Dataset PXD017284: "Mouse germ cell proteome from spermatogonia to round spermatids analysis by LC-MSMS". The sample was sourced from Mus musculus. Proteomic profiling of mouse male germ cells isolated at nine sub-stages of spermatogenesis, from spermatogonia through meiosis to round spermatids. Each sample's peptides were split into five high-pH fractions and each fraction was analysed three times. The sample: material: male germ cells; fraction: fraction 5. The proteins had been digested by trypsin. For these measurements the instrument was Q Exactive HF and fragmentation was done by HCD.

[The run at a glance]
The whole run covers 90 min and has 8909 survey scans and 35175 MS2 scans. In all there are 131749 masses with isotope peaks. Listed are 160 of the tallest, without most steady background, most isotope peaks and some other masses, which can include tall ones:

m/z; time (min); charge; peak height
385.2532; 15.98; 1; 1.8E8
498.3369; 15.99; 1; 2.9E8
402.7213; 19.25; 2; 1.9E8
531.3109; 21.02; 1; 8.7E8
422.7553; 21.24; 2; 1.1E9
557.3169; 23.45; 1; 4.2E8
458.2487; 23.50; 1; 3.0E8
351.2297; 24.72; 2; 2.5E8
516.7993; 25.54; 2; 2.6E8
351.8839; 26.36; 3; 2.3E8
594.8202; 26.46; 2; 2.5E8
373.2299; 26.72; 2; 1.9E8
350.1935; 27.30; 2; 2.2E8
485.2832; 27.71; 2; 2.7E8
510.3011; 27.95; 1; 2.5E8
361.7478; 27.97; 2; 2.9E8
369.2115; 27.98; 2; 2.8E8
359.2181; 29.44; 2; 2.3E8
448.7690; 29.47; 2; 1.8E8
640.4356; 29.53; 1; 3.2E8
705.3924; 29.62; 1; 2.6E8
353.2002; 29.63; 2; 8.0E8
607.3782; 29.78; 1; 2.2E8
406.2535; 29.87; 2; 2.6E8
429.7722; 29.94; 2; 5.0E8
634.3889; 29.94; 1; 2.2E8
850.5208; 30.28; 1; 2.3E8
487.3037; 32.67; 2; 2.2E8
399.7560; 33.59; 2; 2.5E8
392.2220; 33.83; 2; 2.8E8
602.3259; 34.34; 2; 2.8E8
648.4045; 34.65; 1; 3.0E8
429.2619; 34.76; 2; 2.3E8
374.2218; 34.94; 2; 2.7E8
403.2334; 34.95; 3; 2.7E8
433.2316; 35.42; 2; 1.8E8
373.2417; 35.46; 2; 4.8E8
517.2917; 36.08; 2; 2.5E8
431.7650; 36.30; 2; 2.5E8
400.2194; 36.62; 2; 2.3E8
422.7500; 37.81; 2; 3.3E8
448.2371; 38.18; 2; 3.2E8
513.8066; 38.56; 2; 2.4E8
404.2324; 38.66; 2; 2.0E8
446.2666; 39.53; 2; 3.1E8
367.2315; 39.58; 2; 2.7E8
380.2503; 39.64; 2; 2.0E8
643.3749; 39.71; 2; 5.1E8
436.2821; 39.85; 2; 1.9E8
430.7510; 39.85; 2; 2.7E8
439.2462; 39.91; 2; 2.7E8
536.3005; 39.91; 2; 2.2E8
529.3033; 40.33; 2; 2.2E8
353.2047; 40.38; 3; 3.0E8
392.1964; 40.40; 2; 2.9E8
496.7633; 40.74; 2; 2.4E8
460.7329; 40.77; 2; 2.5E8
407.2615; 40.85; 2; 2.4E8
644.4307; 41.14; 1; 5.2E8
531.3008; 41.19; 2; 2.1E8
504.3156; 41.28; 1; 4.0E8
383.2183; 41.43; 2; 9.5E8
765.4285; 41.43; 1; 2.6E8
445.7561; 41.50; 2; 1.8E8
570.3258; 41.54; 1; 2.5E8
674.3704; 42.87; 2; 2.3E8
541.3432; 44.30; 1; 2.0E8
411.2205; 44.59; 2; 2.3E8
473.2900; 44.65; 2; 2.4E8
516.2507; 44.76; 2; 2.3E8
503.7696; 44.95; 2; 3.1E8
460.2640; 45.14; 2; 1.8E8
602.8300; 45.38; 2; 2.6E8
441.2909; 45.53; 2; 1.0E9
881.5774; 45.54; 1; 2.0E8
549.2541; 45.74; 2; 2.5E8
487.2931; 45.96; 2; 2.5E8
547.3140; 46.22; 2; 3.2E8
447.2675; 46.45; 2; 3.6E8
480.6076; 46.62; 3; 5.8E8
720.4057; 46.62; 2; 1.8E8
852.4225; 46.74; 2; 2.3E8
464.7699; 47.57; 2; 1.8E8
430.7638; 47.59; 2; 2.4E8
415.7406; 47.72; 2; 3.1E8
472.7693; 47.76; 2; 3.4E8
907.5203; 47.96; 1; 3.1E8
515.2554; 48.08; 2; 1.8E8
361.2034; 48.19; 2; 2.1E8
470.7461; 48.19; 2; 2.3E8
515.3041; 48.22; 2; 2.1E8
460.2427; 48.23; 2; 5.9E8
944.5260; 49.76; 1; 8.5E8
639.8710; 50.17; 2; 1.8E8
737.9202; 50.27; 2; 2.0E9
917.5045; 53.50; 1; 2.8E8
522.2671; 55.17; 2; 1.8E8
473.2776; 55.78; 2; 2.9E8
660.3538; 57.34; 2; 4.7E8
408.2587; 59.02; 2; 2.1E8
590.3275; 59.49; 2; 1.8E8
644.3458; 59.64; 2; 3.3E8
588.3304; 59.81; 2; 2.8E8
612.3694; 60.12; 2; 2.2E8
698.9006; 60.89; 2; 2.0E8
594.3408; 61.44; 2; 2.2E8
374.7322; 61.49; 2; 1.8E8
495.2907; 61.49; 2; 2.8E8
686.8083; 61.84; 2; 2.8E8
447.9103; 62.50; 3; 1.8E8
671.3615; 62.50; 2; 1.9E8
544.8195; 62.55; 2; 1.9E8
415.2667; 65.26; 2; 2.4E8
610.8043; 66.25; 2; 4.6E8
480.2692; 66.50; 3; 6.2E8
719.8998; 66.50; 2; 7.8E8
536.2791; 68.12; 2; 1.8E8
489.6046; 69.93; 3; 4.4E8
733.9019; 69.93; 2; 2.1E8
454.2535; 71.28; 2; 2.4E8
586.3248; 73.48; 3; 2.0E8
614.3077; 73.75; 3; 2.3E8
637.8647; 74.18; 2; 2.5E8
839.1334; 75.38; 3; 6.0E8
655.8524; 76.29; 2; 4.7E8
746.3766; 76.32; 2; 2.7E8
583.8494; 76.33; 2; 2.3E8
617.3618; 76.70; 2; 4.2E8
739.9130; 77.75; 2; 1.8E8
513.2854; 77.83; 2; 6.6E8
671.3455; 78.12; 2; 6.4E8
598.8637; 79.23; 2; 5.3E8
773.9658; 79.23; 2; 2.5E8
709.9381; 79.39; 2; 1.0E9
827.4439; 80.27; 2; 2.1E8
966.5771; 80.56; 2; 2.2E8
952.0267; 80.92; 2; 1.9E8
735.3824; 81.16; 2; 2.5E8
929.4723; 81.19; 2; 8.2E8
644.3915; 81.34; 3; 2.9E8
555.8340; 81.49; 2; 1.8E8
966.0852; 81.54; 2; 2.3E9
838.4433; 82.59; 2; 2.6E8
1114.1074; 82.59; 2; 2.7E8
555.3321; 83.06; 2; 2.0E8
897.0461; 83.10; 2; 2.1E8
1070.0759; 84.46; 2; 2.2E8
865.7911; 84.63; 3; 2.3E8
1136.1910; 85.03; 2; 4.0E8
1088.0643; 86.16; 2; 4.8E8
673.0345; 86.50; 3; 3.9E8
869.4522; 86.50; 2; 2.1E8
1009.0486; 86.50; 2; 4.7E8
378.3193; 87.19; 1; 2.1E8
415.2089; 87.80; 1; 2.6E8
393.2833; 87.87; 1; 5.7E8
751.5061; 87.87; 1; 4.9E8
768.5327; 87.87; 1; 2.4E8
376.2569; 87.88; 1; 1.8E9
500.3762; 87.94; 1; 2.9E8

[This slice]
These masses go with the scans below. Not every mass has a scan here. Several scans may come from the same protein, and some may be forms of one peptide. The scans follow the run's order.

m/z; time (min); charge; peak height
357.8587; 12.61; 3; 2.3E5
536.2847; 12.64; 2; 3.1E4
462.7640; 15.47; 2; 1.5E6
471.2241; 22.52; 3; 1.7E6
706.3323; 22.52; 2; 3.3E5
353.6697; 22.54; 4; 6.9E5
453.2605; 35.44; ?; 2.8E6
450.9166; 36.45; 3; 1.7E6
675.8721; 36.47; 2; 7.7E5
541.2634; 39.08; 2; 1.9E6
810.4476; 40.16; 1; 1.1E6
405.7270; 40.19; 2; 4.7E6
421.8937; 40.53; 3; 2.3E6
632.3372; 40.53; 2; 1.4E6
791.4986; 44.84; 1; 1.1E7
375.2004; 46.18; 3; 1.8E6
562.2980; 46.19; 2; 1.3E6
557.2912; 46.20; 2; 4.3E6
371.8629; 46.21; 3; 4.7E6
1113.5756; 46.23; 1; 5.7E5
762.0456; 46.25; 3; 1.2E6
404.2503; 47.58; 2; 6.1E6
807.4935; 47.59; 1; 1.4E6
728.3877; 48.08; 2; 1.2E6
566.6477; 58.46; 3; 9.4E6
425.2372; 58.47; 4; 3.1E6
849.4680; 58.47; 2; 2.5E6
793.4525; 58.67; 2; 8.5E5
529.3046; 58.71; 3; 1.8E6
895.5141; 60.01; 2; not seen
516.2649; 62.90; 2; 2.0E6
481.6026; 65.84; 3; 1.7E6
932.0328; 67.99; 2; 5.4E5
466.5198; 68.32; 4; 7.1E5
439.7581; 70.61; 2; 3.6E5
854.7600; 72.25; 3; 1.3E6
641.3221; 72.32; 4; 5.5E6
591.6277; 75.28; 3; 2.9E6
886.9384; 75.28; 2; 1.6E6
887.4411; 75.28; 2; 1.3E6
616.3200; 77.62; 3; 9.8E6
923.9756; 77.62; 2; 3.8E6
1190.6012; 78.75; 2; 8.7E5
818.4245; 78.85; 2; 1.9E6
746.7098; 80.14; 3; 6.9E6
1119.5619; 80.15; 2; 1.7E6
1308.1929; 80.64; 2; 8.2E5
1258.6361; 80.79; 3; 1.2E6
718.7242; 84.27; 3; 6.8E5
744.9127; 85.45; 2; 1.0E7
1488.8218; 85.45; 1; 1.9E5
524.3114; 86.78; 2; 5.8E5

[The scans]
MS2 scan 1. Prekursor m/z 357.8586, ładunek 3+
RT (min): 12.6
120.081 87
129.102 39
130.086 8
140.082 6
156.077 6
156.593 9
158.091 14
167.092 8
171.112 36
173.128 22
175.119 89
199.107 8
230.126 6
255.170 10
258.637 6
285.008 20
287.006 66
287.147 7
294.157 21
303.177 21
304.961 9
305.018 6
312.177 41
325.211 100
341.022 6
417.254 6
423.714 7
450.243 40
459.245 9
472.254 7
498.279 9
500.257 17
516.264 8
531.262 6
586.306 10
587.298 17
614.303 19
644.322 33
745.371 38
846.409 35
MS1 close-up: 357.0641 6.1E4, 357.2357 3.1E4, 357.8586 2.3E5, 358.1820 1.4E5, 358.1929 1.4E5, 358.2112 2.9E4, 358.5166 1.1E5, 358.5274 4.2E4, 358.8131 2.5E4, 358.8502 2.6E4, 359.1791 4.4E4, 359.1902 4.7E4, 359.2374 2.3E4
Proposed peptides: {"KPTTGHFQR": "high, 99%"}
Protein: DNA-dependent protein kinase catalytic subunit (Prkdc, P97313)
Peak labels:
120.08	imm F
158.09	y1-NH3+
171.11	int PT-CO
175.12	y1+
199.11	int PT
294.16	y4++
303.18	y2+
423.71	y7++
450.24	y3+
587.30	y4+
644.32	y5+
745.37	y6+
846.41	y7+

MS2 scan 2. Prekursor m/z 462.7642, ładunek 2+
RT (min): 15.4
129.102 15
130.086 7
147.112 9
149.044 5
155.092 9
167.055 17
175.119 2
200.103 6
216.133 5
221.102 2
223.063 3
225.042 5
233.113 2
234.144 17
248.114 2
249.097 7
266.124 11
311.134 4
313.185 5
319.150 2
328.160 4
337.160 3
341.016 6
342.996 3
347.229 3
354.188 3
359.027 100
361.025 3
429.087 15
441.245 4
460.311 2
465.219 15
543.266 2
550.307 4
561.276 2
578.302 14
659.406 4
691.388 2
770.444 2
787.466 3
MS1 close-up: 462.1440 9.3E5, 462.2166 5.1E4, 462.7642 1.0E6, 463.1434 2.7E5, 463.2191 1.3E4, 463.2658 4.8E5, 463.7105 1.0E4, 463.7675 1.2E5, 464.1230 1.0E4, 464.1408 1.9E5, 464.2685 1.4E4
Proposed peptides: {"HQAQLISK": "high, 99%"}
Protein: Eukaryotic translation initiation factor 5 (Eif5, P59325)
Peak labels:
129.10	y1-H2O+
130.09	y1-NH3+
147.11	y1+
216.13	y2-H2O+
233.11	b4++
234.14	y2+
248.11	b2-H2O+
249.10	b2-NH3+
266.12	b2+
313.19	int AQL
319.15	b3-H2O+
328.16	int QAQ
337.16	b3+
347.23	y3+
441.25	int QAQL
460.31	y4+
465.22	b4+
550.31	a5+
561.28	b5-NH3+
578.30	b5+
659.41	y6+
691.39	b6+
770.44	y7-NH3+
787.47	y7+

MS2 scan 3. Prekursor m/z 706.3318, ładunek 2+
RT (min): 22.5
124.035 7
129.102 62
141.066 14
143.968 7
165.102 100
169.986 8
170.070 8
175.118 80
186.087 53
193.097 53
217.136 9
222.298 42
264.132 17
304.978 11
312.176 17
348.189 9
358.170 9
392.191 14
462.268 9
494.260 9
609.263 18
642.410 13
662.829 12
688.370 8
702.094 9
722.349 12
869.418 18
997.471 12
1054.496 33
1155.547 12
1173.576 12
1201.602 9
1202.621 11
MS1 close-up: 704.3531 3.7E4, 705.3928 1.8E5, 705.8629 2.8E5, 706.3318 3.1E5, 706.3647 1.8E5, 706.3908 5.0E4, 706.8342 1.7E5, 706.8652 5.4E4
Proposed peptides: {"GGAATGQFLC(cam)HHR": "high, 99%"}
Protein: 4-trimethylaminobutyraldehyde dehydrogenase (Aldh9a1, Q9JLJ2)
Peak labels:
175.12	y1+
186.09	b3+
312.18	y2+
358.17	b5+
609.26	y4+
722.35	y5+
869.42	y6+
997.47	y7+
1054.50	y8+
1155.55	y9+

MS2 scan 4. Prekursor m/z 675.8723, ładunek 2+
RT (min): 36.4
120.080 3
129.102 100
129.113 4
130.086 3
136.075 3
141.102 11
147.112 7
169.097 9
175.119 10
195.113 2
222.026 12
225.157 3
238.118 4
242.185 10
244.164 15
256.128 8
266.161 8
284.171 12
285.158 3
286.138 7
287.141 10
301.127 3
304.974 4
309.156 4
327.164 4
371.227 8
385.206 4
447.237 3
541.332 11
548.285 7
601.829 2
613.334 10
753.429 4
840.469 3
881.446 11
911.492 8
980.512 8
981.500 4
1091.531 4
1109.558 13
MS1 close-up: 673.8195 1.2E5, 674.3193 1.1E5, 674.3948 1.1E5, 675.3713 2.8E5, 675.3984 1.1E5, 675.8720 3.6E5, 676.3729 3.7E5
Proposed peptides: {"IKEVSVFTYHK": "high, 99%"}
Protein: Phosphatidylinositol 4-phosphate 3-kinase C2 domain-containing subunit alpha (Pik3c2a, Q61194)
Peak labels:
120.08	imm F
129.10	y1-H2O+
130.09	y1-NH3+
136.08	imm Y
147.11	y1+
225.16	b2-NH3+
242.19	b2+
266.16	y2-H2O+
284.17	y2+
371.23	b3+
447.24	y3+
548.29	y4+
881.45	y7+
980.51	y8+
1109.56	y9+

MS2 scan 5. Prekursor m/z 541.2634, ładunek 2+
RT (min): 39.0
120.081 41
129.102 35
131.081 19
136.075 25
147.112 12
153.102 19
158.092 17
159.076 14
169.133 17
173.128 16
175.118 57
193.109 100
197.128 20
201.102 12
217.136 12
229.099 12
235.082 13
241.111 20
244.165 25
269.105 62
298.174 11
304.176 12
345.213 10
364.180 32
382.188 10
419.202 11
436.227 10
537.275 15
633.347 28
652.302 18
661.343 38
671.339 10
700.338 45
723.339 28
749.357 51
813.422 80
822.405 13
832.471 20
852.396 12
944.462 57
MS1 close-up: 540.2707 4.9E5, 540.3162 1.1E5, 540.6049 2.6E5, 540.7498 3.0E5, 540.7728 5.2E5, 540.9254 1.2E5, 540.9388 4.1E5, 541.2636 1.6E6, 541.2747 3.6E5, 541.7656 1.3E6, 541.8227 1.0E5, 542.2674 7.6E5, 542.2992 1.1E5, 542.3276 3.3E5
Proposed peptides: {"HMIYTFGGR": "high, 99%"}
Protein: Muskelin (Mkln1, O89050)
Peak labels:
120.08	imm F
136.08	imm Y
158.09	y1-NH3+
175.12	y1+
241.11	a2+
269.11	b2+
364.18	b3-H2O+
382.19	b3+
419.20	y4-NH3+
436.23	y4+
537.28	y5+
700.34	y6+
813.42	y7+
944.46	y8+

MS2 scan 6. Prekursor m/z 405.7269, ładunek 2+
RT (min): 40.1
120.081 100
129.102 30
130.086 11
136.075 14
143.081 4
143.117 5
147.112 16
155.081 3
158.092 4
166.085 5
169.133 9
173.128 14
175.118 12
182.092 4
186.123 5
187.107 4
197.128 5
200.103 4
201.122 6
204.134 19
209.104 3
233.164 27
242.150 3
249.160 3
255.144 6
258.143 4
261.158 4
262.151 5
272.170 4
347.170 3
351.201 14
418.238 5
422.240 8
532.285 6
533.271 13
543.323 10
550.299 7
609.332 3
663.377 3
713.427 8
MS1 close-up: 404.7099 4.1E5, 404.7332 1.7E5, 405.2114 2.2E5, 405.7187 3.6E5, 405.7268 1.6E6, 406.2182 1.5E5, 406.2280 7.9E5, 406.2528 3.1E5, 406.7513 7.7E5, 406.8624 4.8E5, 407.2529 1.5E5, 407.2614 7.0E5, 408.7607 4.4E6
Proposed peptides: {"FIQAFGK": "high, 99%"}
Protein: DNA-dependent protein kinase catalytic subunit (Prkdc, P97313)
Peak labels:
120.08	imm F
129.10	y1-H2O+
130.09	y1-NH3+
147.11	y1+
186.12	y2-H2O+
187.11	y2-NH3+
200.10	int QA
204.13	y2+
233.16	a2+
242.15	int IQ
261.16	b2+
347.17	int QAF
351.20	y3+
422.24	y4+
533.27	y5-NH3+
550.30	y5+
663.38	y6+

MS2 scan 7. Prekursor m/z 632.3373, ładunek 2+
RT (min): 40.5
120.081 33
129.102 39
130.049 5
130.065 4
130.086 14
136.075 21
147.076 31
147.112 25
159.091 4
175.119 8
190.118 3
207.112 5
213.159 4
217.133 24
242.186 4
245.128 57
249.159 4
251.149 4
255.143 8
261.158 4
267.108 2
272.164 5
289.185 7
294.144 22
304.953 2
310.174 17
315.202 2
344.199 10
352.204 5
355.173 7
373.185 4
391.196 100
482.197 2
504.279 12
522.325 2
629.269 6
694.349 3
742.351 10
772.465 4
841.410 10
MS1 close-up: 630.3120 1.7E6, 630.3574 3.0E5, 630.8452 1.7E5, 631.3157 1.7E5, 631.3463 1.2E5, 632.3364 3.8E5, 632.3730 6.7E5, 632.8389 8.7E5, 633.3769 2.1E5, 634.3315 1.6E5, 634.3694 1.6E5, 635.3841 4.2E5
Proposed peptides: {"FSQEHLVIYK": "high, 99%"}
Protein: ADP-ribose pyrophosphatase, mitochondrial (Nudt9, Q8BVU5)
Peak labels:
120.08	imm F
129.10	y1-H2O+
130.09	y1-NH3+
136.08	imm Y
147.11	y1+
207.11	a2+
310.17	y2+
482.20	int SQEH
522.33	y4+
629.27	b5+
742.35	b6+
772.47	y6+
841.41	b7+

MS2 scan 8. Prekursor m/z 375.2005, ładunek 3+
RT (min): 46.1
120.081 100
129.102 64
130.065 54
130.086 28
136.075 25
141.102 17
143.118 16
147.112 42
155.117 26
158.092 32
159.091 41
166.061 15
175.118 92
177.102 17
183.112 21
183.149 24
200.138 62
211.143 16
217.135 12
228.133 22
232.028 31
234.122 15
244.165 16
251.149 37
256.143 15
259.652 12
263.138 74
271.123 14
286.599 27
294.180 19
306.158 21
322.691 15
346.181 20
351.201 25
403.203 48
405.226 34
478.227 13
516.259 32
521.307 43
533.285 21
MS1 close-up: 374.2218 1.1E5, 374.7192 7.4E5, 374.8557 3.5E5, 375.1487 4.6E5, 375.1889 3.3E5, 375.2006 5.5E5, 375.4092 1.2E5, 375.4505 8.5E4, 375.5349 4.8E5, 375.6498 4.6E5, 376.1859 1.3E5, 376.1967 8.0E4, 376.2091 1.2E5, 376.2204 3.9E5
Proposed peptides: {"SKDFLQVMR": "high, 99%"}
Protein: DNA-dependent protein kinase catalytic subunit (Prkdc, P97313)
Peak labels:
120.08	imm F
158.09	y1-NH3+
175.12	y1+
306.16	y2+
405.23	y3+
478.23	b4+
516.26	y4-NH3+
533.29	y4+

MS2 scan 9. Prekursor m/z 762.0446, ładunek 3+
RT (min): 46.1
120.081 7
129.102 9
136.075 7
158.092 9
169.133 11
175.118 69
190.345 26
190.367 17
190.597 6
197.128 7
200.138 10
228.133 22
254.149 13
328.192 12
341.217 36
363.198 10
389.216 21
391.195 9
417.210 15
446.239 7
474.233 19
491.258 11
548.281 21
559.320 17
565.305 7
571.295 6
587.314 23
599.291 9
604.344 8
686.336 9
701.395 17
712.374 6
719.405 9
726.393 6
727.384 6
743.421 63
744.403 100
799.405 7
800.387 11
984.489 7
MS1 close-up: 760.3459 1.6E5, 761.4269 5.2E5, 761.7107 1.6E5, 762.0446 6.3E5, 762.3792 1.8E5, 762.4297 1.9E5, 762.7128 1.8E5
Proposed peptides: {"AGFSHVISPSQSTALNHSVGMR selected as M+1": "fairly high, 90%"}
Protein: DNA-dependent protein kinase catalytic subunit (Prkdc, P97313)
Peak labels:
120.08	imm F
158.09	y1-NH3+
175.12	y1+
571.30	a6+
599.29	b6+
686.34	y6+
712.37	b7+
799.41	b8+

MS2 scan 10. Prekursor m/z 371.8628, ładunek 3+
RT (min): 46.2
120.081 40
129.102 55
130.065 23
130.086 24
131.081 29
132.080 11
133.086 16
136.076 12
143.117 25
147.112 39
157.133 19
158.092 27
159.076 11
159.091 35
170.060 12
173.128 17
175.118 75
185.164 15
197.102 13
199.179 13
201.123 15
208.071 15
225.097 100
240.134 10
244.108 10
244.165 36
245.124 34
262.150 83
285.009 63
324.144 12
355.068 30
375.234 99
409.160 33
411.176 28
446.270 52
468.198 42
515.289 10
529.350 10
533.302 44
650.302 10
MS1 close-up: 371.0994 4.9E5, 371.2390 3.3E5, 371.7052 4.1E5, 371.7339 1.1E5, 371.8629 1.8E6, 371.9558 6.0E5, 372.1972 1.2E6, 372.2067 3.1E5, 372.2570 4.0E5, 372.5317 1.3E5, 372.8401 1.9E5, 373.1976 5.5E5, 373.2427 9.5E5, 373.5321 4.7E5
Proposed peptides: {"SHWGLSALSR": "high, 99%"}
Protein: DNA-dependent protein kinase catalytic subunit (Prkdc, P97313)
Peak labels:
131.08	int SA-CO
158.09	y1-NH3+
159.08	int SA
159.09	imm W
173.13	int LS-CO
175.12	y1+
197.10	a2+
201.12	int LS
225.10	b2+
244.11	int WG
245.12	y2-NH3+
262.15	y2+
324.14	int HW
375.23	y3+
411.18	b3+
446.27	y4+
468.20	b4+
515.29	y5-H2O+
533.30	y5+
650.30	b6-H2O+

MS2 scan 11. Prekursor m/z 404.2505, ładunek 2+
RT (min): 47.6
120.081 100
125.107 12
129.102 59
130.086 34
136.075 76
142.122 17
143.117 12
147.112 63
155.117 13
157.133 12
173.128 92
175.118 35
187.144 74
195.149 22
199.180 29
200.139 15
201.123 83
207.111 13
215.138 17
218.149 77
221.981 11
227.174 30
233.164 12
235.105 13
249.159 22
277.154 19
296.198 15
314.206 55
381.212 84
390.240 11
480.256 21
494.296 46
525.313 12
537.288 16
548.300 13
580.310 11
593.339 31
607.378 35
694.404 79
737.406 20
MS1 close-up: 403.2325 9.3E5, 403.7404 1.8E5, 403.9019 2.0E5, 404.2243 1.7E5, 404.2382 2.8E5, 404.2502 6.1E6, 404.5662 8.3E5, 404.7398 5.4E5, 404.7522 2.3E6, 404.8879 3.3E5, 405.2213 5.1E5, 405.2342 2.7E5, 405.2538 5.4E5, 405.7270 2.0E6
Proposed peptides: {"LSLLYAK": "high, 99%"}
Protein: DNA-dependent protein kinase catalytic subunit (Prkdc, P97313)
Peak labels:
129.10	y1-H2O+
130.09	y1-NH3+
136.08	imm Y
147.11	y1+
173.13	a2+
199.18	int LL-CO
200.14	y2-H2O+
201.12	b2+
207.11	int YA-CO
218.15	y2+
227.17	int LL
235.11	int YA
249.16	int LY-CO
277.15	int LY
296.20	b3-H2O+
314.21	b3+
381.21	y3+
390.24	int LLY
494.30	y4+
607.38	y5+
694.40	y6+

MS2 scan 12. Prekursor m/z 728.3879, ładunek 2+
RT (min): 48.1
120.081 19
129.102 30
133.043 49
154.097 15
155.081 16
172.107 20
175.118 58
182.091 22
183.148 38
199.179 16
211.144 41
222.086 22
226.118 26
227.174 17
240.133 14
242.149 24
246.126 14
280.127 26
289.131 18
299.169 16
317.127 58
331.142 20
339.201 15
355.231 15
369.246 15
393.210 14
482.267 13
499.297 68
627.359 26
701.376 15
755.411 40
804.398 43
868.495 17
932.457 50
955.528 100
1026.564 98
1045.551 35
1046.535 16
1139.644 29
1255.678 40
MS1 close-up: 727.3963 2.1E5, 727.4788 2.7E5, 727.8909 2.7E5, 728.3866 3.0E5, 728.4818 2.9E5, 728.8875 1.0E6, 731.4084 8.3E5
Proposed peptides: {"VGC(cam)LASLQQPGGIR": "high, 99%"}
Protein: DNA-dependent protein kinase catalytic subunit (Prkdc, P97313)
Peak labels:
129.10	a2+
133.04	imm C(cam)
155.08	int PG
175.12	y1+
226.12	int QP
242.15	int LQ
289.13	a3+
317.13	b3+
331.14	int GC(cam)L
482.27	y5-NH3+
499.30	y5+
627.36	y6+
755.41	y7+
868.50	y8+
955.53	y9+
1026.56	y10+
1139.64	y11+

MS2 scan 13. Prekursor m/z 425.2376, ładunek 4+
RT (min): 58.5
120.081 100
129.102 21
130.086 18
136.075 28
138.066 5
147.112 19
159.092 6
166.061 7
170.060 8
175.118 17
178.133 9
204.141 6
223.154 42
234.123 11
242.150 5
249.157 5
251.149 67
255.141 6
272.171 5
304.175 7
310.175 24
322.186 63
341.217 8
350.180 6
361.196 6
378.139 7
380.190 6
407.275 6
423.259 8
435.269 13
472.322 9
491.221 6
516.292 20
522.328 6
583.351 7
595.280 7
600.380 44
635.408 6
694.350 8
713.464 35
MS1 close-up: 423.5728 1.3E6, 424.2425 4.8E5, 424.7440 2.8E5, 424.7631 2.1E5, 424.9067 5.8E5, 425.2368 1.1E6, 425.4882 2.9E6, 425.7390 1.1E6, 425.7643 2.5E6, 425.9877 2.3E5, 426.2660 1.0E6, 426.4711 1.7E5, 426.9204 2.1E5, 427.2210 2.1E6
Compared with scan 7, this peptide measures about 434.26 Da heavier. The peaks in common include that scan's y1+, y2+ and y4+.
Proposed peptides: {"LHALFSQEHLVIYK": "high, 99%"}
Protein: ADP-ribose pyrophosphatase, mitochondrial (Nudt9, Q8BVU5)
Peak labels:
120.08	imm F
129.10	y1-H2O+
130.09	y1-NH3+
136.08	imm Y
147.11	y1+
223.15	a2+
251.15	b2+
304.18	b3-H2O+
310.18	y2+
322.19	b3+
380.19	int EHL
407.28	a4+
423.26	y3+
435.27	b4+
522.33	y4+
635.41	y5+

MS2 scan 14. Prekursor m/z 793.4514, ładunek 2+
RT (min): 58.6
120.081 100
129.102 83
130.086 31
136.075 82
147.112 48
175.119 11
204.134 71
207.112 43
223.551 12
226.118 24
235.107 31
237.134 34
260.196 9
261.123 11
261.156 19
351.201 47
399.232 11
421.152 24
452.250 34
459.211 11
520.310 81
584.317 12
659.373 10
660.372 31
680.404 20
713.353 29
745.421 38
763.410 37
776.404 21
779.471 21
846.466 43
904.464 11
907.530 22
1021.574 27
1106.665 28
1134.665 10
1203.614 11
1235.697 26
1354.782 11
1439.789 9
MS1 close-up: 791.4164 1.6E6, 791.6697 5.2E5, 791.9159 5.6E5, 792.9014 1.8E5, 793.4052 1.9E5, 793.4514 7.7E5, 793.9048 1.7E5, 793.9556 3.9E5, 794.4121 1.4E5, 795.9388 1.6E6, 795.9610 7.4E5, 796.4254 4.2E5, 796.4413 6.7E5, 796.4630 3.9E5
Proposed peptides: {"LERPAIVQNITFGK": "high, 99%"}
Protein: Muskelin (Mkln1, O89050)
Peak labels:
120.08	imm F
129.10	y1-H2O+
130.09	y1-NH3+
147.11	y1+
204.13	y2+
351.20	y3+
399.23	b3+
452.25	y4+
680.40	b6+
779.47	b7+
907.53	b8+
1021.57	b9+
1106.67	a10+
1134.67	b10+
1235.70	b11+
1439.79	b13+

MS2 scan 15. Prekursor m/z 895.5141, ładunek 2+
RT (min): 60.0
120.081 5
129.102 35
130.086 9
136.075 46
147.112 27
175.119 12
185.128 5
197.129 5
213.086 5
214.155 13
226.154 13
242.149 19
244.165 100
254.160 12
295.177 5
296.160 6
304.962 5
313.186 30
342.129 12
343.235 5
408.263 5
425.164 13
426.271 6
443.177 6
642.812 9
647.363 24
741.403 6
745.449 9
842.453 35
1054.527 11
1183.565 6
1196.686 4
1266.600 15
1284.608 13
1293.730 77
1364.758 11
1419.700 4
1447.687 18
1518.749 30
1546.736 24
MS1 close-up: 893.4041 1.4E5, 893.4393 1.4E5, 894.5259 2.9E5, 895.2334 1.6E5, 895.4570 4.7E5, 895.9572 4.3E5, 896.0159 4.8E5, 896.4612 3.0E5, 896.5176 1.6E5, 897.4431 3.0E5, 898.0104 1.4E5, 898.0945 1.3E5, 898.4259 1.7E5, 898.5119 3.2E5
Proposed peptides: {"QLALAPGGTHVVALVSTR": "fairly high, 90%"}
Protein: WD repeat-containing protein 81 (Wdr81, Q5ND34)
Peak labels:
175.12	y1+
214.16	a2+
242.15	b2+
295.18	b3-H2O+
296.16	b3-NH3+
313.19	b3+
408.26	b4-H2O+
426.27	b4+
647.36	y13++
745.45	y7+
1196.69	y12+
1293.73	y13+
1364.76	y14+

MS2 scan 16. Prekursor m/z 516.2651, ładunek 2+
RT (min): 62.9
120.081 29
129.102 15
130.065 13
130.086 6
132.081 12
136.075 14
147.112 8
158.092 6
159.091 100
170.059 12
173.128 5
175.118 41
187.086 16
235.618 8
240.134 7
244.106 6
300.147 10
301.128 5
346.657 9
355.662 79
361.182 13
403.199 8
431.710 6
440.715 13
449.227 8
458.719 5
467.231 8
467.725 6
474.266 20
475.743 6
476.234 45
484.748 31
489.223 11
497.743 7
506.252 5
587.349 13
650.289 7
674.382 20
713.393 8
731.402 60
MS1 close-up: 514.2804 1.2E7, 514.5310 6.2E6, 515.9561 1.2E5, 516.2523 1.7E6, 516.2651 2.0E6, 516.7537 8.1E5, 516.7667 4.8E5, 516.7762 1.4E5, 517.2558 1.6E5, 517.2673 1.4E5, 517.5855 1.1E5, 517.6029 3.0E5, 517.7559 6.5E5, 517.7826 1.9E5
Proposed peptides: {"GGWGSLLADR": "high, 99%"}
Protein: Isoamyl acetate-hydrolyzing esterase 1 homolog (Iah1, Q9DB29)
Peak labels:
158.09	y1-NH3+
159.09	imm W
175.12	y1+
244.11	int GW
301.13	b3+
361.18	y3+
474.27	y4+
587.35	y5+
674.38	y6+
713.39	y7-H2O+
731.40	y7+

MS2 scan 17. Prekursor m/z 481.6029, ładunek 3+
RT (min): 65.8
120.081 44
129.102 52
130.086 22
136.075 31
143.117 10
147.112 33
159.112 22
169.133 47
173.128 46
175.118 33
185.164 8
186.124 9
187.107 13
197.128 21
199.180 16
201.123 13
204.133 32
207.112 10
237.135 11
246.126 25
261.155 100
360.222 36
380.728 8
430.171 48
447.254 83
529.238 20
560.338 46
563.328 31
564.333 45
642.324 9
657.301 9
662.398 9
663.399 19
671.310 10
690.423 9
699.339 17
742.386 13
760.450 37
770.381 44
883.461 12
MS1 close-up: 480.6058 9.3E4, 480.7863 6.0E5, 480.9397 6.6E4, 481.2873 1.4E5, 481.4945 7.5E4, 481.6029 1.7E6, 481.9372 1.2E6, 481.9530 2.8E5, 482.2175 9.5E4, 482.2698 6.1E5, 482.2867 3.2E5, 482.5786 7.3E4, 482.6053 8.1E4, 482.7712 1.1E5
Proposed peptides: {"YEHVLGALLSVGGK": "high, 99%"}
Protein: Phosphatidylinositol 4-phosphate 3-kinase C2 domain-containing subunit alpha (Pik3c2a, Q61194)
Peak labels:
129.10	y1-H2O+
130.09	y1-NH3+
136.08	imm Y
147.11	y1+
173.13	int LS-CO
186.12	y2-H2O+
187.11	y2-NH3+
201.12	int LS
204.13	y2+
237.14	int HV
261.16	y3+
360.22	y4+
430.17	b3+
447.25	y5+
529.24	b4+
560.34	y6+
642.32	b5+
699.34	b6+
742.39	a7+
770.38	b7+
883.46	b8+

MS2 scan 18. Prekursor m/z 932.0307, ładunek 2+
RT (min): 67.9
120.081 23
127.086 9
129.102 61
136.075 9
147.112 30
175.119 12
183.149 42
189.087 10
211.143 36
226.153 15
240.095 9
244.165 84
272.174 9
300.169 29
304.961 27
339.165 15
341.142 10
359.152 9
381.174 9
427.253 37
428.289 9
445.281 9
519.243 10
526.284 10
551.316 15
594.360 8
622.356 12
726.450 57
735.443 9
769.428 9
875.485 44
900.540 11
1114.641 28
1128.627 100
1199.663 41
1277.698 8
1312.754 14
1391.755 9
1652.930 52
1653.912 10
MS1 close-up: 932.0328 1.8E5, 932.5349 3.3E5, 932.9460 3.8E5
Proposed peptides: {"LPPGSVIAPMPPIIHAPR": "fairly high, 90%"}
Protein: Splicing factor 3A subunit 1 (Sf3a1, Q8K4Z5)
Peak labels:
175.12	y1+
183.15	a2+
211.14	b2+
272.17	y2+
339.17	int PPGS
551.32	b6+
735.44	b8+
769.43	y15-H2O++
875.49	y17++
900.54	y8+
1128.63	y10+
1199.66	y11+
1312.75	y12+
1652.93	y16+

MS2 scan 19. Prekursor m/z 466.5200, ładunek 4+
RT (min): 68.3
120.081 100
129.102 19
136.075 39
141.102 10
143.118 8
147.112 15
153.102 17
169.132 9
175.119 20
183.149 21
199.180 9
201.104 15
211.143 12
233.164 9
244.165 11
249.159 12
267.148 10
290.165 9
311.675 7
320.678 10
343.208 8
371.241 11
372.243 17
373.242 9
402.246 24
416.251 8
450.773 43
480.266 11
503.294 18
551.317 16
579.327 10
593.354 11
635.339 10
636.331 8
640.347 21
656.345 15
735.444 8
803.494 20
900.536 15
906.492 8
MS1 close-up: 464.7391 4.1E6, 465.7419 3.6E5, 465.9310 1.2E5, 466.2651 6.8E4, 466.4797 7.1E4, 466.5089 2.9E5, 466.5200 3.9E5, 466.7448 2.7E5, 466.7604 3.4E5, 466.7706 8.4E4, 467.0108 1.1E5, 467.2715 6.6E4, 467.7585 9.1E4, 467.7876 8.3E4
The same neutral mass as scan 18, in a different charge state and at about the same time. Recurring here: scan 18's b2+, b6+, b8+, y1+ and y8+.
Proposed peptides: {"LPPGSVIAPMPPIIHAPR": "high, 99%"}
Protein: Splicing factor 3A subunit 1 (Sf3a1, Q8K4Z5)
Peak labels:
175.12	y1+
183.15	a2+
211.14	b2+
343.21	y3+
402.25	y7++
450.77	y8++
480.27	y4+
551.32	b6+
593.35	y5+
735.44	b8+
900.54	y8+

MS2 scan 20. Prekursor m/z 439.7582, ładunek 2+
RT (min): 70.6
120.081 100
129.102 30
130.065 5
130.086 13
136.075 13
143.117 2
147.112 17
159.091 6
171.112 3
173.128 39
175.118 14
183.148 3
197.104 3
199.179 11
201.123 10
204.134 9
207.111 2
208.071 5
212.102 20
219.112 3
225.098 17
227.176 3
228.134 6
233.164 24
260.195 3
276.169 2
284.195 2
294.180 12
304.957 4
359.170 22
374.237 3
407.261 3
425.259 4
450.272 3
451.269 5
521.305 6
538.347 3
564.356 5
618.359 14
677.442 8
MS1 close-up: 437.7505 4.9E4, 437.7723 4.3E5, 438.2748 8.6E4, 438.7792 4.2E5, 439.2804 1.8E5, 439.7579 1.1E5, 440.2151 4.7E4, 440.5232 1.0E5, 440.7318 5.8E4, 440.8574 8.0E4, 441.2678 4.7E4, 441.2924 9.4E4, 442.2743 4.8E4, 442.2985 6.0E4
Proposed peptides: {"LFPNFLK": "high, 98%"}
Protein: Speedy protein A (Spdya, Q5IBH7)
Peak labels:
120.08	imm F
129.10	y1-H2O+
130.09	y1-NH3+
147.11	y1+
233.16	a2+
260.20	y2+
359.17	int FPN
407.26	y3+
521.31	y4+
618.36	y5+

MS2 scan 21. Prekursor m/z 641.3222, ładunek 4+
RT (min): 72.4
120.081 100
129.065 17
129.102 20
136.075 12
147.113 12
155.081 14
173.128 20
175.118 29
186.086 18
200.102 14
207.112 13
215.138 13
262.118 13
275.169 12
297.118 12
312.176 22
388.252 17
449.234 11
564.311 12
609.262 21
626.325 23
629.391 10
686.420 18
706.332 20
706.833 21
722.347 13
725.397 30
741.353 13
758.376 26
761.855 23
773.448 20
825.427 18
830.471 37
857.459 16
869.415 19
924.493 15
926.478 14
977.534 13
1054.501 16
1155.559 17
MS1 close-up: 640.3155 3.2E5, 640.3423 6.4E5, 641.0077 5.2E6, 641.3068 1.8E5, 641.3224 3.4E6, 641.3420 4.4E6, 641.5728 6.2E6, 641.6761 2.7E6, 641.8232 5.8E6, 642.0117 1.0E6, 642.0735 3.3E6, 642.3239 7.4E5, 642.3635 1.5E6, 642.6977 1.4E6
Relative to scan 3, this peptide measures about 1150.61 Da heavier. The peaks in common include scan 3's y1+, y2+, y4+, y5+, y6+ and y8+.
Proposed peptides: {"AGAPPGLFNVVQGGAATGQFLC(cam)HHR": "high, 99%"}
Protein: 4-trimethylaminobutyraldehyde dehydrogenase (Aldh9a1, Q9JLJ2)
Peak labels:
120.08	imm F
129.07	b2+
155.08	int PG
175.12	y1+
186.09	int QG
200.10	b3+
262.12	int FN
312.18	y2+
449.23	y3+
564.31	b7+
609.26	y4+
626.33	int PPGLFN
706.33	y13++
706.83	y13++ M+1
722.35	y5+
761.86	y14-NH3++
825.43	b9+
869.42	y6+
924.49	b10+
1054.50	y8+

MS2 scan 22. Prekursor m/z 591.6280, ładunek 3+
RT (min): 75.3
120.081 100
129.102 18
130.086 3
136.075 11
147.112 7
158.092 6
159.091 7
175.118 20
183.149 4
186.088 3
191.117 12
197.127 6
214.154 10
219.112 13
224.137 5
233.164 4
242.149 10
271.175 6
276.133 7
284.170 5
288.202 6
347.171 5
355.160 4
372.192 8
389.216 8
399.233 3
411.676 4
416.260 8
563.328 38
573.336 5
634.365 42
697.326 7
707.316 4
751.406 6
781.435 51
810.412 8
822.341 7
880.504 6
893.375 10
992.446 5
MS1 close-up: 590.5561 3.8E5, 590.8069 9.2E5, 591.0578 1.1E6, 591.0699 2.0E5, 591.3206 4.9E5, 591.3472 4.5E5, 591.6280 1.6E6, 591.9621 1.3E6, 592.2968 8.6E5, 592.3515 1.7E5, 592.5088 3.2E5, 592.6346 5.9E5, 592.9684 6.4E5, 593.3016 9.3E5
Proposed peptides: {"FKDMNADAVFAFQLR": "high, 98%"}
Protein: Bifunctional 3'-phosphoadenosine 5'-phosphosulfate synthase 1 (Papss1, Q60967)
Peak labels:
120.08	imm F
158.09	y1-NH3+
175.12	y1+
186.09	int NA
191.12	int FA-CO
214.15	int QL-CO
219.11	int FA
242.15	int QL
271.18	y2-NH3+
276.13	int FQ
288.20	y2+
347.17	int AFQ
389.22	int FQL
399.23	y3-NH3+
411.68	b7++
416.26	y3+
563.33	y4+
634.37	y5+
707.32	b6+
781.44	y6+
822.34	b7+
880.50	y7+
893.38	b8+
992.45	b9+

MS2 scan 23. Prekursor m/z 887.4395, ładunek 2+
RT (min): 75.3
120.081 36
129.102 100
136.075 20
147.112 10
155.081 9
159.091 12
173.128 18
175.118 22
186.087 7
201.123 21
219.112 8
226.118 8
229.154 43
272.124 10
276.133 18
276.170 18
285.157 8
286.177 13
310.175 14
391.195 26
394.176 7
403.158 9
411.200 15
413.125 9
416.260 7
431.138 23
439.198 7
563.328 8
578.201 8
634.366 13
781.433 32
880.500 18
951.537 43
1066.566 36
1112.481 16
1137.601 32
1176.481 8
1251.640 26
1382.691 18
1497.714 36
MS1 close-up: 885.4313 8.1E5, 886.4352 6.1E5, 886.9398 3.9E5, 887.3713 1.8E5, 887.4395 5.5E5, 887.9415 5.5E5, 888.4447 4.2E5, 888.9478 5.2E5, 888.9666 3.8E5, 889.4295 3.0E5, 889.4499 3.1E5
Proposed peptides: {"FKDMNADAVFAFQLR selected as M+1": "high, 99%"}
Protein: Bifunctional 3'-phosphoadenosine 5'-phosphosulfate synthase 1 (Papss1, Q60967)
Peak labels:
120.08	imm F
175.12	y1+
186.09	int NA
219.11	int FA
276.13	int FQ
276.17	b2+
391.20	b3+
403.16	b7-NH3++
416.26	y3+
563.33	y4+
634.37	y5+
781.43	y6+
880.50	y7+
951.54	y8+
1066.57	y9+
1137.60	y10+
1251.64	y11+
1382.69	y12+
1497.71	y13+

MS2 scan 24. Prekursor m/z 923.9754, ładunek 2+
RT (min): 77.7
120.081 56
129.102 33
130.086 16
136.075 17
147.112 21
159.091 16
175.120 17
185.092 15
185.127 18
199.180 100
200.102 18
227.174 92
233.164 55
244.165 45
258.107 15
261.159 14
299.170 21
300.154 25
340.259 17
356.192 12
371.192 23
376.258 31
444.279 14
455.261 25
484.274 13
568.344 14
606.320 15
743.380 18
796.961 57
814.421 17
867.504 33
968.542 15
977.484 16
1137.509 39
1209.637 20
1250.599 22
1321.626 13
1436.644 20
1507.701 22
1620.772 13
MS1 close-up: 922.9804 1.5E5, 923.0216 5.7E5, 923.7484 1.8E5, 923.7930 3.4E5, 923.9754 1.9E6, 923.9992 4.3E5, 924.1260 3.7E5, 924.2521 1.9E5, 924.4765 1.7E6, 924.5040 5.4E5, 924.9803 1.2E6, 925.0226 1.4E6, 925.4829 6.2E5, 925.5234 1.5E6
Proposed peptides: {"LILADALC(cam)YAHTFNPK": "high, 99%"}
Protein: Cytosol aminopeptidase (Lap3, Q9CPY7)
Peak labels:
120.08	imm F
129.10	y1-H2O+
130.09	y1-NH3+
136.08	imm Y
147.11	y1+
185.13	int LA
199.18	a2+
227.17	b2+
244.17	y2+
258.11	int ADA
300.15	int LAD
340.26	b3+
371.19	int LADA
606.32	y5+
743.38	y6+
814.42	y7+
977.48	y8+
1137.51	y9+
1250.60	y10+
1321.63	y11+
1436.64	y12+
1507.70	y13+
1620.77	y14+

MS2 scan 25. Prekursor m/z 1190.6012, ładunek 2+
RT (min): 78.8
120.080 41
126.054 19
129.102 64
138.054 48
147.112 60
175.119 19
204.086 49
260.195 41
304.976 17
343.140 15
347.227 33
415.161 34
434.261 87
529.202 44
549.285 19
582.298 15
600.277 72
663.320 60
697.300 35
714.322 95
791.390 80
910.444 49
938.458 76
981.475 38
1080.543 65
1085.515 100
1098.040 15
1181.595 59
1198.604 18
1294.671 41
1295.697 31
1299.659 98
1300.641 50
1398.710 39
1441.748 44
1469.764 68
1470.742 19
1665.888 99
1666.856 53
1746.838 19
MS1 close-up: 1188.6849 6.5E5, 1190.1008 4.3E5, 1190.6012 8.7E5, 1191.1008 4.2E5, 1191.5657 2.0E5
Proposed peptides: {"KGPGMENPVAVTIFFGANDSSLK selected as M+1": "high, 99%"}
Protein: Isoamyl acetate-hydrolyzing esterase 1 homolog (Iah1, Q9DB29)
Peak labels:
120.08	imm F
129.10	y1-H2O+
147.11	y1+
260.20	y2+
343.14	int GPGM
347.23	y3+
415.16	int PGME
434.26	y4+
529.20	int PGMEN
549.29	y5+
582.30	b12-H2O++
600.28	b6+
663.32	y6+
697.30	b7-NH3+
714.32	b7+
791.39	y8+
910.44	b9+
938.46	y9+
981.48	b10+
1080.54	b11+
1085.52	y10+
1181.60	b12+
1198.60	y11+
1294.67	b13+
1299.66	y12+
1398.71	y13+
1441.75	b14+
1469.76	y14+
1665.89	y16+

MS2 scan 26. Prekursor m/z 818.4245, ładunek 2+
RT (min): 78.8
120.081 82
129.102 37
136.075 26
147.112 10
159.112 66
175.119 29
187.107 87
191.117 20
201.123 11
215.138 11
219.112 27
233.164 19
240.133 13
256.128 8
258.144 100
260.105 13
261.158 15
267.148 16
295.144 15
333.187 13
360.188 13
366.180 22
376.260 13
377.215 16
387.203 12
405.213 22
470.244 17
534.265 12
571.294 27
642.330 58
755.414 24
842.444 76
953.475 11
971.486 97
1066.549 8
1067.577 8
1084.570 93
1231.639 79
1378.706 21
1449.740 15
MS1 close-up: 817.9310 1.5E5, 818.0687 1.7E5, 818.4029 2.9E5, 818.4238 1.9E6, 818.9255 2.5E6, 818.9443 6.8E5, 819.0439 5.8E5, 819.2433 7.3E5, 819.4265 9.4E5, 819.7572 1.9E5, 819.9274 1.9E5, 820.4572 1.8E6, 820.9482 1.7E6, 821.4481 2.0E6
Proposed peptides: {"SVAFFLESIATHSAR": "high, 99%"}
Protein: DNA-dependent protein kinase catalytic subunit (Prkdc, P97313)
Peak labels:
120.08	imm F
159.11	a2+
175.12	y1+
187.11	b2+
191.12	int AF-CO
201.12	int SI
219.11	int AF
233.16	int FL-CO
240.13	b3-H2O+
258.14	b3+
261.16	int FL
267.15	int FF-CO
295.14	int FF
333.19	y3+
366.18	int AFF
377.22	a4+
387.20	b4-H2O+
405.21	b4+
470.24	y4+
534.27	b5-H2O+
571.29	y5+
642.33	y6+
755.41	y7+
842.44	y8+
953.48	y9-H2O+
971.49	y9+
1084.57	y10+
1231.64	y11+
1378.71	y12+
1449.74	y13+

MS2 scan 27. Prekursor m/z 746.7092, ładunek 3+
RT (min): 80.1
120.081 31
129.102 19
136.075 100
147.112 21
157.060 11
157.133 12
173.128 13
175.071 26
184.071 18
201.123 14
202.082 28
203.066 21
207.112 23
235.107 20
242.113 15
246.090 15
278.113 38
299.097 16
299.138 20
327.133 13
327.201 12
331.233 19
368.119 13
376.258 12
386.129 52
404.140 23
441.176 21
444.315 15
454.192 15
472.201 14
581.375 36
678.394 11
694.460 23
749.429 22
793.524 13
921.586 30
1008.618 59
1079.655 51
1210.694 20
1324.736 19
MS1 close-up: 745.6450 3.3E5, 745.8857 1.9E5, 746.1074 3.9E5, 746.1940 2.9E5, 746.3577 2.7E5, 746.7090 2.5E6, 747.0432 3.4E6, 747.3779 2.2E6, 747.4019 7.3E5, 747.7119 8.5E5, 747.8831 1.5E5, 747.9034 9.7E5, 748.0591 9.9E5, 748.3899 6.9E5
Proposed peptides: {"DSNSLAYYNMASGAVIHLALK": "high, 99%"}
Protein: Splicing factor 3A subunit 1 (Sf3a1, Q8K4Z5)
Peak labels:
129.10	y1-H2O+
136.08	imm Y
147.11	y1+
173.13	int SL-CO
175.07	a2+
184.07	int SN-H2O
201.12	int SL
202.08	int SN
203.07	b2+
207.11	int AY-CO
235.11	int AY
246.09	int NM
278.11	int YN
299.10	b3-H2O+
299.14	int YY-CO
327.13	int YY
331.23	y3+
386.13	b4-H2O+
404.14	b4+
441.18	int YYN
444.32	y4+
581.38	y5+
694.46	y6+
793.52	y7+
921.59	y9+
1008.62	y10+
1079.66	y11+
1210.69	y12+
1324.74	y13+

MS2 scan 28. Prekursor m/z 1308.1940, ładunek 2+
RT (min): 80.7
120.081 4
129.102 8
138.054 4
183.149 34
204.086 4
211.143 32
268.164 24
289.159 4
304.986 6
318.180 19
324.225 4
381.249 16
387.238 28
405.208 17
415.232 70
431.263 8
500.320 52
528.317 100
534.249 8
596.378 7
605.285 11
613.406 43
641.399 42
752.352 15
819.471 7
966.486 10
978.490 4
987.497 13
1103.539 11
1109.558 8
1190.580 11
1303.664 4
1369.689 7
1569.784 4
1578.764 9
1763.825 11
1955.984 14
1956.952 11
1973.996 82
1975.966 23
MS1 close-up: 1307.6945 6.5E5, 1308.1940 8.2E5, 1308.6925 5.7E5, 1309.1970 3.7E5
Proposed peptides: {"IPIGFIPLGQTSSLSHTLFAESGNK selected as M+1": "high, 99%"}
Protein: Acylglycerol kinase, mitochondrial (Agk, Q9ESW4)
Peak labels:
120.08	imm F
129.10	y1-H2O+
183.15	a2+
211.14	b2+
268.16	int PIG
318.18	y3+
324.23	b3+
381.25	b4+
405.21	y4+
415.23	int PIGF
431.26	int IGFI
500.32	a5+
528.32	b5+
534.25	y5+
605.29	y6+
613.41	a6+
641.40	b6+
752.35	y7+
966.49	y9+
978.49	y19-H2O++
987.50	y19++
1103.54	y10+
1190.58	y11+
1303.66	y12+
1578.76	y15+
1763.83	y17+
1955.98	y19-H2O+
1956.95	y19-NH3+
1974.00	y19+

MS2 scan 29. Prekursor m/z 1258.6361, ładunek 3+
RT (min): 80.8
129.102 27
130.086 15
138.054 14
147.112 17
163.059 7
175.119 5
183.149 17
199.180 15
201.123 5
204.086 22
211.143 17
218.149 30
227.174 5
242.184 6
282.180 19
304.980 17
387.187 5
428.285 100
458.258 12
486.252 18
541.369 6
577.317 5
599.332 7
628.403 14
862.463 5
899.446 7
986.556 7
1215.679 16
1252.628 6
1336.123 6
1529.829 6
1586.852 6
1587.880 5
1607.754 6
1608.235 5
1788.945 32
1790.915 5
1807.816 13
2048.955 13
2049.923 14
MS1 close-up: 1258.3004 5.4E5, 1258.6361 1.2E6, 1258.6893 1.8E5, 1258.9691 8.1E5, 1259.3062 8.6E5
Proposed peptides: {"LLDNMAEFFRPTEQDLQHGNSINSLSSVSLPLAK selected as M+2": "fairly high, 90%"}
Protein: Peroxisomal biogenesis factor 3 (Pex3, Q9QXY9)
Peak labels:
129.10	y1-H2O+
130.09	y1-NH3+
147.11	y1+
183.15	int LP-CO
199.18	a2+
201.12	y2-NH3+
211.14	int LP
218.15	y2+
227.17	b2+
282.18	int PLA
428.29	y4+
541.37	y5+
599.33	y12-H2O++
628.40	y6+
862.46	y17++
1215.68	y12+
1336.12	b23++
1529.83	y15+
1586.85	y16+
1607.75	b29-NH3++
1807.82	b15+
2048.96	b17+

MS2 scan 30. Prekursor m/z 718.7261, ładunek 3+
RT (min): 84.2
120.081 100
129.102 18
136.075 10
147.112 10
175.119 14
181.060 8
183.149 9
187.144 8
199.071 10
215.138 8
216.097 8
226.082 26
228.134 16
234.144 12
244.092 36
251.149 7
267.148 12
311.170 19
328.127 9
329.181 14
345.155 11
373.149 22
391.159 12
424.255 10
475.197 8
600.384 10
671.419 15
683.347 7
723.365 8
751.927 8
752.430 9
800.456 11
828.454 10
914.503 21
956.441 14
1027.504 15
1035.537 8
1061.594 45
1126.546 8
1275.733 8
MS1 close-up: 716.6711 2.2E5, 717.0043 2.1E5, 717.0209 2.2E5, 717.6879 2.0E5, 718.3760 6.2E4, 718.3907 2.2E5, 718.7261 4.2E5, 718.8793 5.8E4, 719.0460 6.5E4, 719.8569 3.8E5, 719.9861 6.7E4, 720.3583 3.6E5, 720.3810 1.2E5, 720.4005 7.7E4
Proposed peptides: {"ENFFLGGITLPLKDFNLSK selected as M+1": "fairly high, 90%"}
Protein: Phosphatidylinositol 4-phosphate 3-kinase C2 domain-containing subunit alpha (Pik3c2a, Q61194)
Peak labels:
120.08	imm F
129.10	y1-H2O+
147.11	y1+
187.14	int IT-CO
215.14	int IT
216.10	a2+
226.08	b2-H2O+
228.13	int NL
234.14	y2+
244.09	b2+
329.18	int GGIT
373.15	b3-H2O+
391.16	b3+
723.37	y6+
751.93	y14++
752.43	y14++ M+1
1061.59	y9+
1275.73	y11+

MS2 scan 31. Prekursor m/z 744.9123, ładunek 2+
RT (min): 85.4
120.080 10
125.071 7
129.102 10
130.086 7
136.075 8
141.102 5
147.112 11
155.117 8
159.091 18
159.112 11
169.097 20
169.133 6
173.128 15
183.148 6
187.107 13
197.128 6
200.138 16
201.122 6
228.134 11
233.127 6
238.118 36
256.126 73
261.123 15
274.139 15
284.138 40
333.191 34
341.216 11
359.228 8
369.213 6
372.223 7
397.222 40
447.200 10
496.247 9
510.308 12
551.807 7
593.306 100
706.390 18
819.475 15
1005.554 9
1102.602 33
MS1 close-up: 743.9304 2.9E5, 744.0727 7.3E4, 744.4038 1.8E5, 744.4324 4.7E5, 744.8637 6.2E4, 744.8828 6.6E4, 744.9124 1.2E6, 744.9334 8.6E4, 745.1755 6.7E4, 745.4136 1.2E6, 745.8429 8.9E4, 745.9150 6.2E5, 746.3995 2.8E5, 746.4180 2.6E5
Proposed peptides: {"VSSLPWLLPYWK": "high, 99%"}
Protein: Isoamyl acetate-hydrolyzing esterase 1 homolog (Iah1, Q9DB29)
Peak labels:
129.10	y1-H2O+
130.09	y1-NH3+
136.08	imm Y
147.11	y1+
159.09	imm W
159.11	a2+
169.10	b2-H2O+
173.13	int SL-CO
187.11	b2+
201.12	int SL
233.13	int PY-CO
256.13	b3-H2O+
261.12	int PY
274.14	b3+
284.14	int PW
333.19	y2+
369.21	b4-H2O+
397.22	int LPW
447.20	int PYW
510.31	int LPWL
551.81	y8++
593.31	y4+
706.39	y5+
819.48	y6+
1005.55	y7+
1102.60	y8+

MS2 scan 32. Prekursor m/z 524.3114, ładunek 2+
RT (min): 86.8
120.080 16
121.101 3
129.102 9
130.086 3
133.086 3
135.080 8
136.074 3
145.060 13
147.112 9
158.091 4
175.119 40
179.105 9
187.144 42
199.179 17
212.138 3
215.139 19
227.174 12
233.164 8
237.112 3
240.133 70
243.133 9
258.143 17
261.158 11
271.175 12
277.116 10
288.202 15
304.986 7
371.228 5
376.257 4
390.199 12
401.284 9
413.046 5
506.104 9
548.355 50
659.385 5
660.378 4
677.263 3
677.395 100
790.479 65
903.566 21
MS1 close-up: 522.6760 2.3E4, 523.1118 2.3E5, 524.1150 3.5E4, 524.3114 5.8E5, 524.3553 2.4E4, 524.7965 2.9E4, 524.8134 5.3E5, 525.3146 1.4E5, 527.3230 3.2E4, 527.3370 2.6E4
Proposed peptides: {"(carb)-TLIEFLLR": "fairly high, 90%"}
Protein: Cytosol aminopeptidase (Lap3, Q9CPY7)
Peak labels:
120.08	imm F
145.06	b1+
158.09	y1-NH3+
175.12	y1+
199.18	int LI-CO
215.14	int IE-CO
227.17	int LI
233.16	int FL-CO
240.13	b2-H2O+
243.13	int IE
258.14	b2+
261.16	int FL
271.18	y2-NH3+
277.12	int EF
288.20	y2+
371.23	b3+
390.20	int IEF
401.28	y3+
548.36	y4+
659.39	y5-H2O+
660.38	y5-NH3+
677.40	y5+
790.48	y6+
903.57	y7+

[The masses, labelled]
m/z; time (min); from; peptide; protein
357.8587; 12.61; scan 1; KPTTGHFQR; Prkdc
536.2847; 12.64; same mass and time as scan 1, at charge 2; KPTTGHFQR; Prkdc
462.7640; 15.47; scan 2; HQAQLISK; Eif5
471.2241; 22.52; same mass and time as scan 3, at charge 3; GGAATGQFLC(cam)HHR; Aldh9a1
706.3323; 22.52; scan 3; GGAATGQFLC(cam)HHR; Aldh9a1
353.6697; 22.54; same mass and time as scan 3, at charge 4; GGAATGQFLC(cam)HHR; Aldh9a1
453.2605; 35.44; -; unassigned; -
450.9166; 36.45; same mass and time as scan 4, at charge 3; IKEVSVFTYHK; Pik3c2a
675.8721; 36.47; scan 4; IKEVSVFTYHK; Pik3c2a
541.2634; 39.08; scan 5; HMIYTFGGR; Mkln1
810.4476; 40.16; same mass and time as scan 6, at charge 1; FIQAFGK; Prkdc
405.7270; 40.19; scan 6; FIQAFGK; Prkdc
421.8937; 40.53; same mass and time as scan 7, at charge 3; FSQEHLVIYK; Nudt9
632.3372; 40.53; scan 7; FSQEHLVIYK; Nudt9
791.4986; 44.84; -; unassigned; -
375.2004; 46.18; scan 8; SKDFLQVMR; Prkdc
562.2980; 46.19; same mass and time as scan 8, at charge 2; SKDFLQVMR; Prkdc
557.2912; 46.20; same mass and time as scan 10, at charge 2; SHWGLSALSR; Prkdc
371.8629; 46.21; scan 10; SHWGLSALSR; Prkdc
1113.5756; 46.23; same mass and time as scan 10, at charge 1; SHWGLSALSR; Prkdc
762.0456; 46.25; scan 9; AGFSHVISPSQSTALNHSVGMR selected as M+1; Prkdc
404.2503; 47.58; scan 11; LSLLYAK; Prkdc
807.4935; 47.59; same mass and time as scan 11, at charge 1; LSLLYAK; Prkdc
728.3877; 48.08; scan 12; VGC(cam)LASLQQPGGIR; Prkdc
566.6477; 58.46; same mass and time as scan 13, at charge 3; LHALFSQEHLVIYK; Nudt9
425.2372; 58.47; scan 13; LHALFSQEHLVIYK; Nudt9
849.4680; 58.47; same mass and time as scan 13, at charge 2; LHALFSQEHLVIYK; Nudt9
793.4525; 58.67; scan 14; LERPAIVQNITFGK; Mkln1
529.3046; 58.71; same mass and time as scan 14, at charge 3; LERPAIVQNITFGK; Mkln1
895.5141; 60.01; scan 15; QLALAPGGTHVVALVSTR; Wdr81
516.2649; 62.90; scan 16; GGWGSLLADR; Iah1
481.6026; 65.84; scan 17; YEHVLGALLSVGGK; Pik3c2a
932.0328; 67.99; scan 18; LPPGSVIAPMPPIIHAPR; Sf3a1
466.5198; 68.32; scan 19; LPPGSVIAPMPPIIHAPR; Sf3a1
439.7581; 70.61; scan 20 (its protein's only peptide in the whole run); LFPNFLK; Spdya (rests on one peptide)
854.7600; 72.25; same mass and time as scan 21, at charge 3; AGAPPGLFNVVQGGAATGQFLC(cam)HHR; Aldh9a1
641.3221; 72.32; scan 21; AGAPPGLFNVVQGGAATGQFLC(cam)HHR; Aldh9a1
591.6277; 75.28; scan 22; FKDMNADAVFAFQLR; Papss1
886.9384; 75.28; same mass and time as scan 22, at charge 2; FKDMNADAVFAFQLR; Papss1
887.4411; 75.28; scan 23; FKDMNADAVFAFQLR selected as M+1; Papss1
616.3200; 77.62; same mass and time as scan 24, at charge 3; LILADALC(cam)YAHTFNPK; Lap3
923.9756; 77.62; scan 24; LILADALC(cam)YAHTFNPK; Lap3
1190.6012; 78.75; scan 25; KGPGMENPVAVTIFFGANDSSLK selected as M+1; Iah1
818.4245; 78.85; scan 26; SVAFFLESIATHSAR; Prkdc
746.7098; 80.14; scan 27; DSNSLAYYNMASGAVIHLALK; Sf3a1
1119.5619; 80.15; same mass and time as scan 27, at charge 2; DSNSLAYYNMASGAVIHLALK; Sf3a1
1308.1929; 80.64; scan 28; IPIGFIPLGQTSSLSHTLFAESGNK selected as M+1; Agk
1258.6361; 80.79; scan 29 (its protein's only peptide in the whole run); LLDNMAEFFRPTEQDLQHGNSINSLSSVSLPLAK selected as M+2; Pex3 (rests on one peptide)
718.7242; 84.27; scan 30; ENFFLGGITLPLKDFNLSK selected as M+1; Pik3c2a
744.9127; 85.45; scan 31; VSSLPWLLPYWK; Iah1
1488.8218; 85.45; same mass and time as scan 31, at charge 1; VSSLPWLLPYWK; Iah1
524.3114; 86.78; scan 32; (carb)-TLIEFLLR; Lap3

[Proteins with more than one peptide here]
- Scans 1, 6, 8, 9, 10, 11, 12 and 26: 8 peptides of DNA-dependent protein kinase catalytic subunit (Prkdc, P97313). These scans cover residues 810-819, 1292-1306, 1459-1480, 2057-2065, 2413-2421, 2740-2746, 2879-2892 and 3632-3638 of its 4128 residues.
- Scans 3 and 21: 2 peptides of 4-trimethylaminobutyraldehyde dehydrogenase (Aldh9a1, Q9JLJ2). These scans cover residues 199-223 of its 494 residues.
- Scans 4, 17 and 30: 3 peptides of Phosphatidylinositol 4-phosphate 3-kinase C2 domain-containing subunit alpha (Pik3c2a, Q61194). These scans cover residues 1027-1040, 1424-1434 and 1654-1672 of its 1686 residues.
- Scans 5 and 14: 2 peptides of Muskelin (Mkln1, O89050). These scans cover residues 62-75 and 399-407 of its 735 residues.
- Scans 7 and 13: 2 peptides of ADP-ribose pyrophosphatase, mitochondrial (Nudt9, Q8BVU5). These scans cover residues 253-266 of its 350 residues.
- Scans 16, 25 and 31: 3 peptides of Isoamyl acetate-hydrolyzing esterase 1 homolog (Iah1, Q9DB29). These scans cover residues 33-42, 72-94 and 221-232 of its 249 residues.
- Scans 18, 19 and 27: 2 peptides of Splicing factor 3A subunit 1 (Sf3a1, Q8K4Z5). These scans cover residues 606-623 and 764-784 of its 791 residues.
- Scans 24 and 32: 2 peptides of Cytosol aminopeptidase (Lap3, Q9CPY7). These scans cover residues 369-384 and 506-513 of its 519 residues.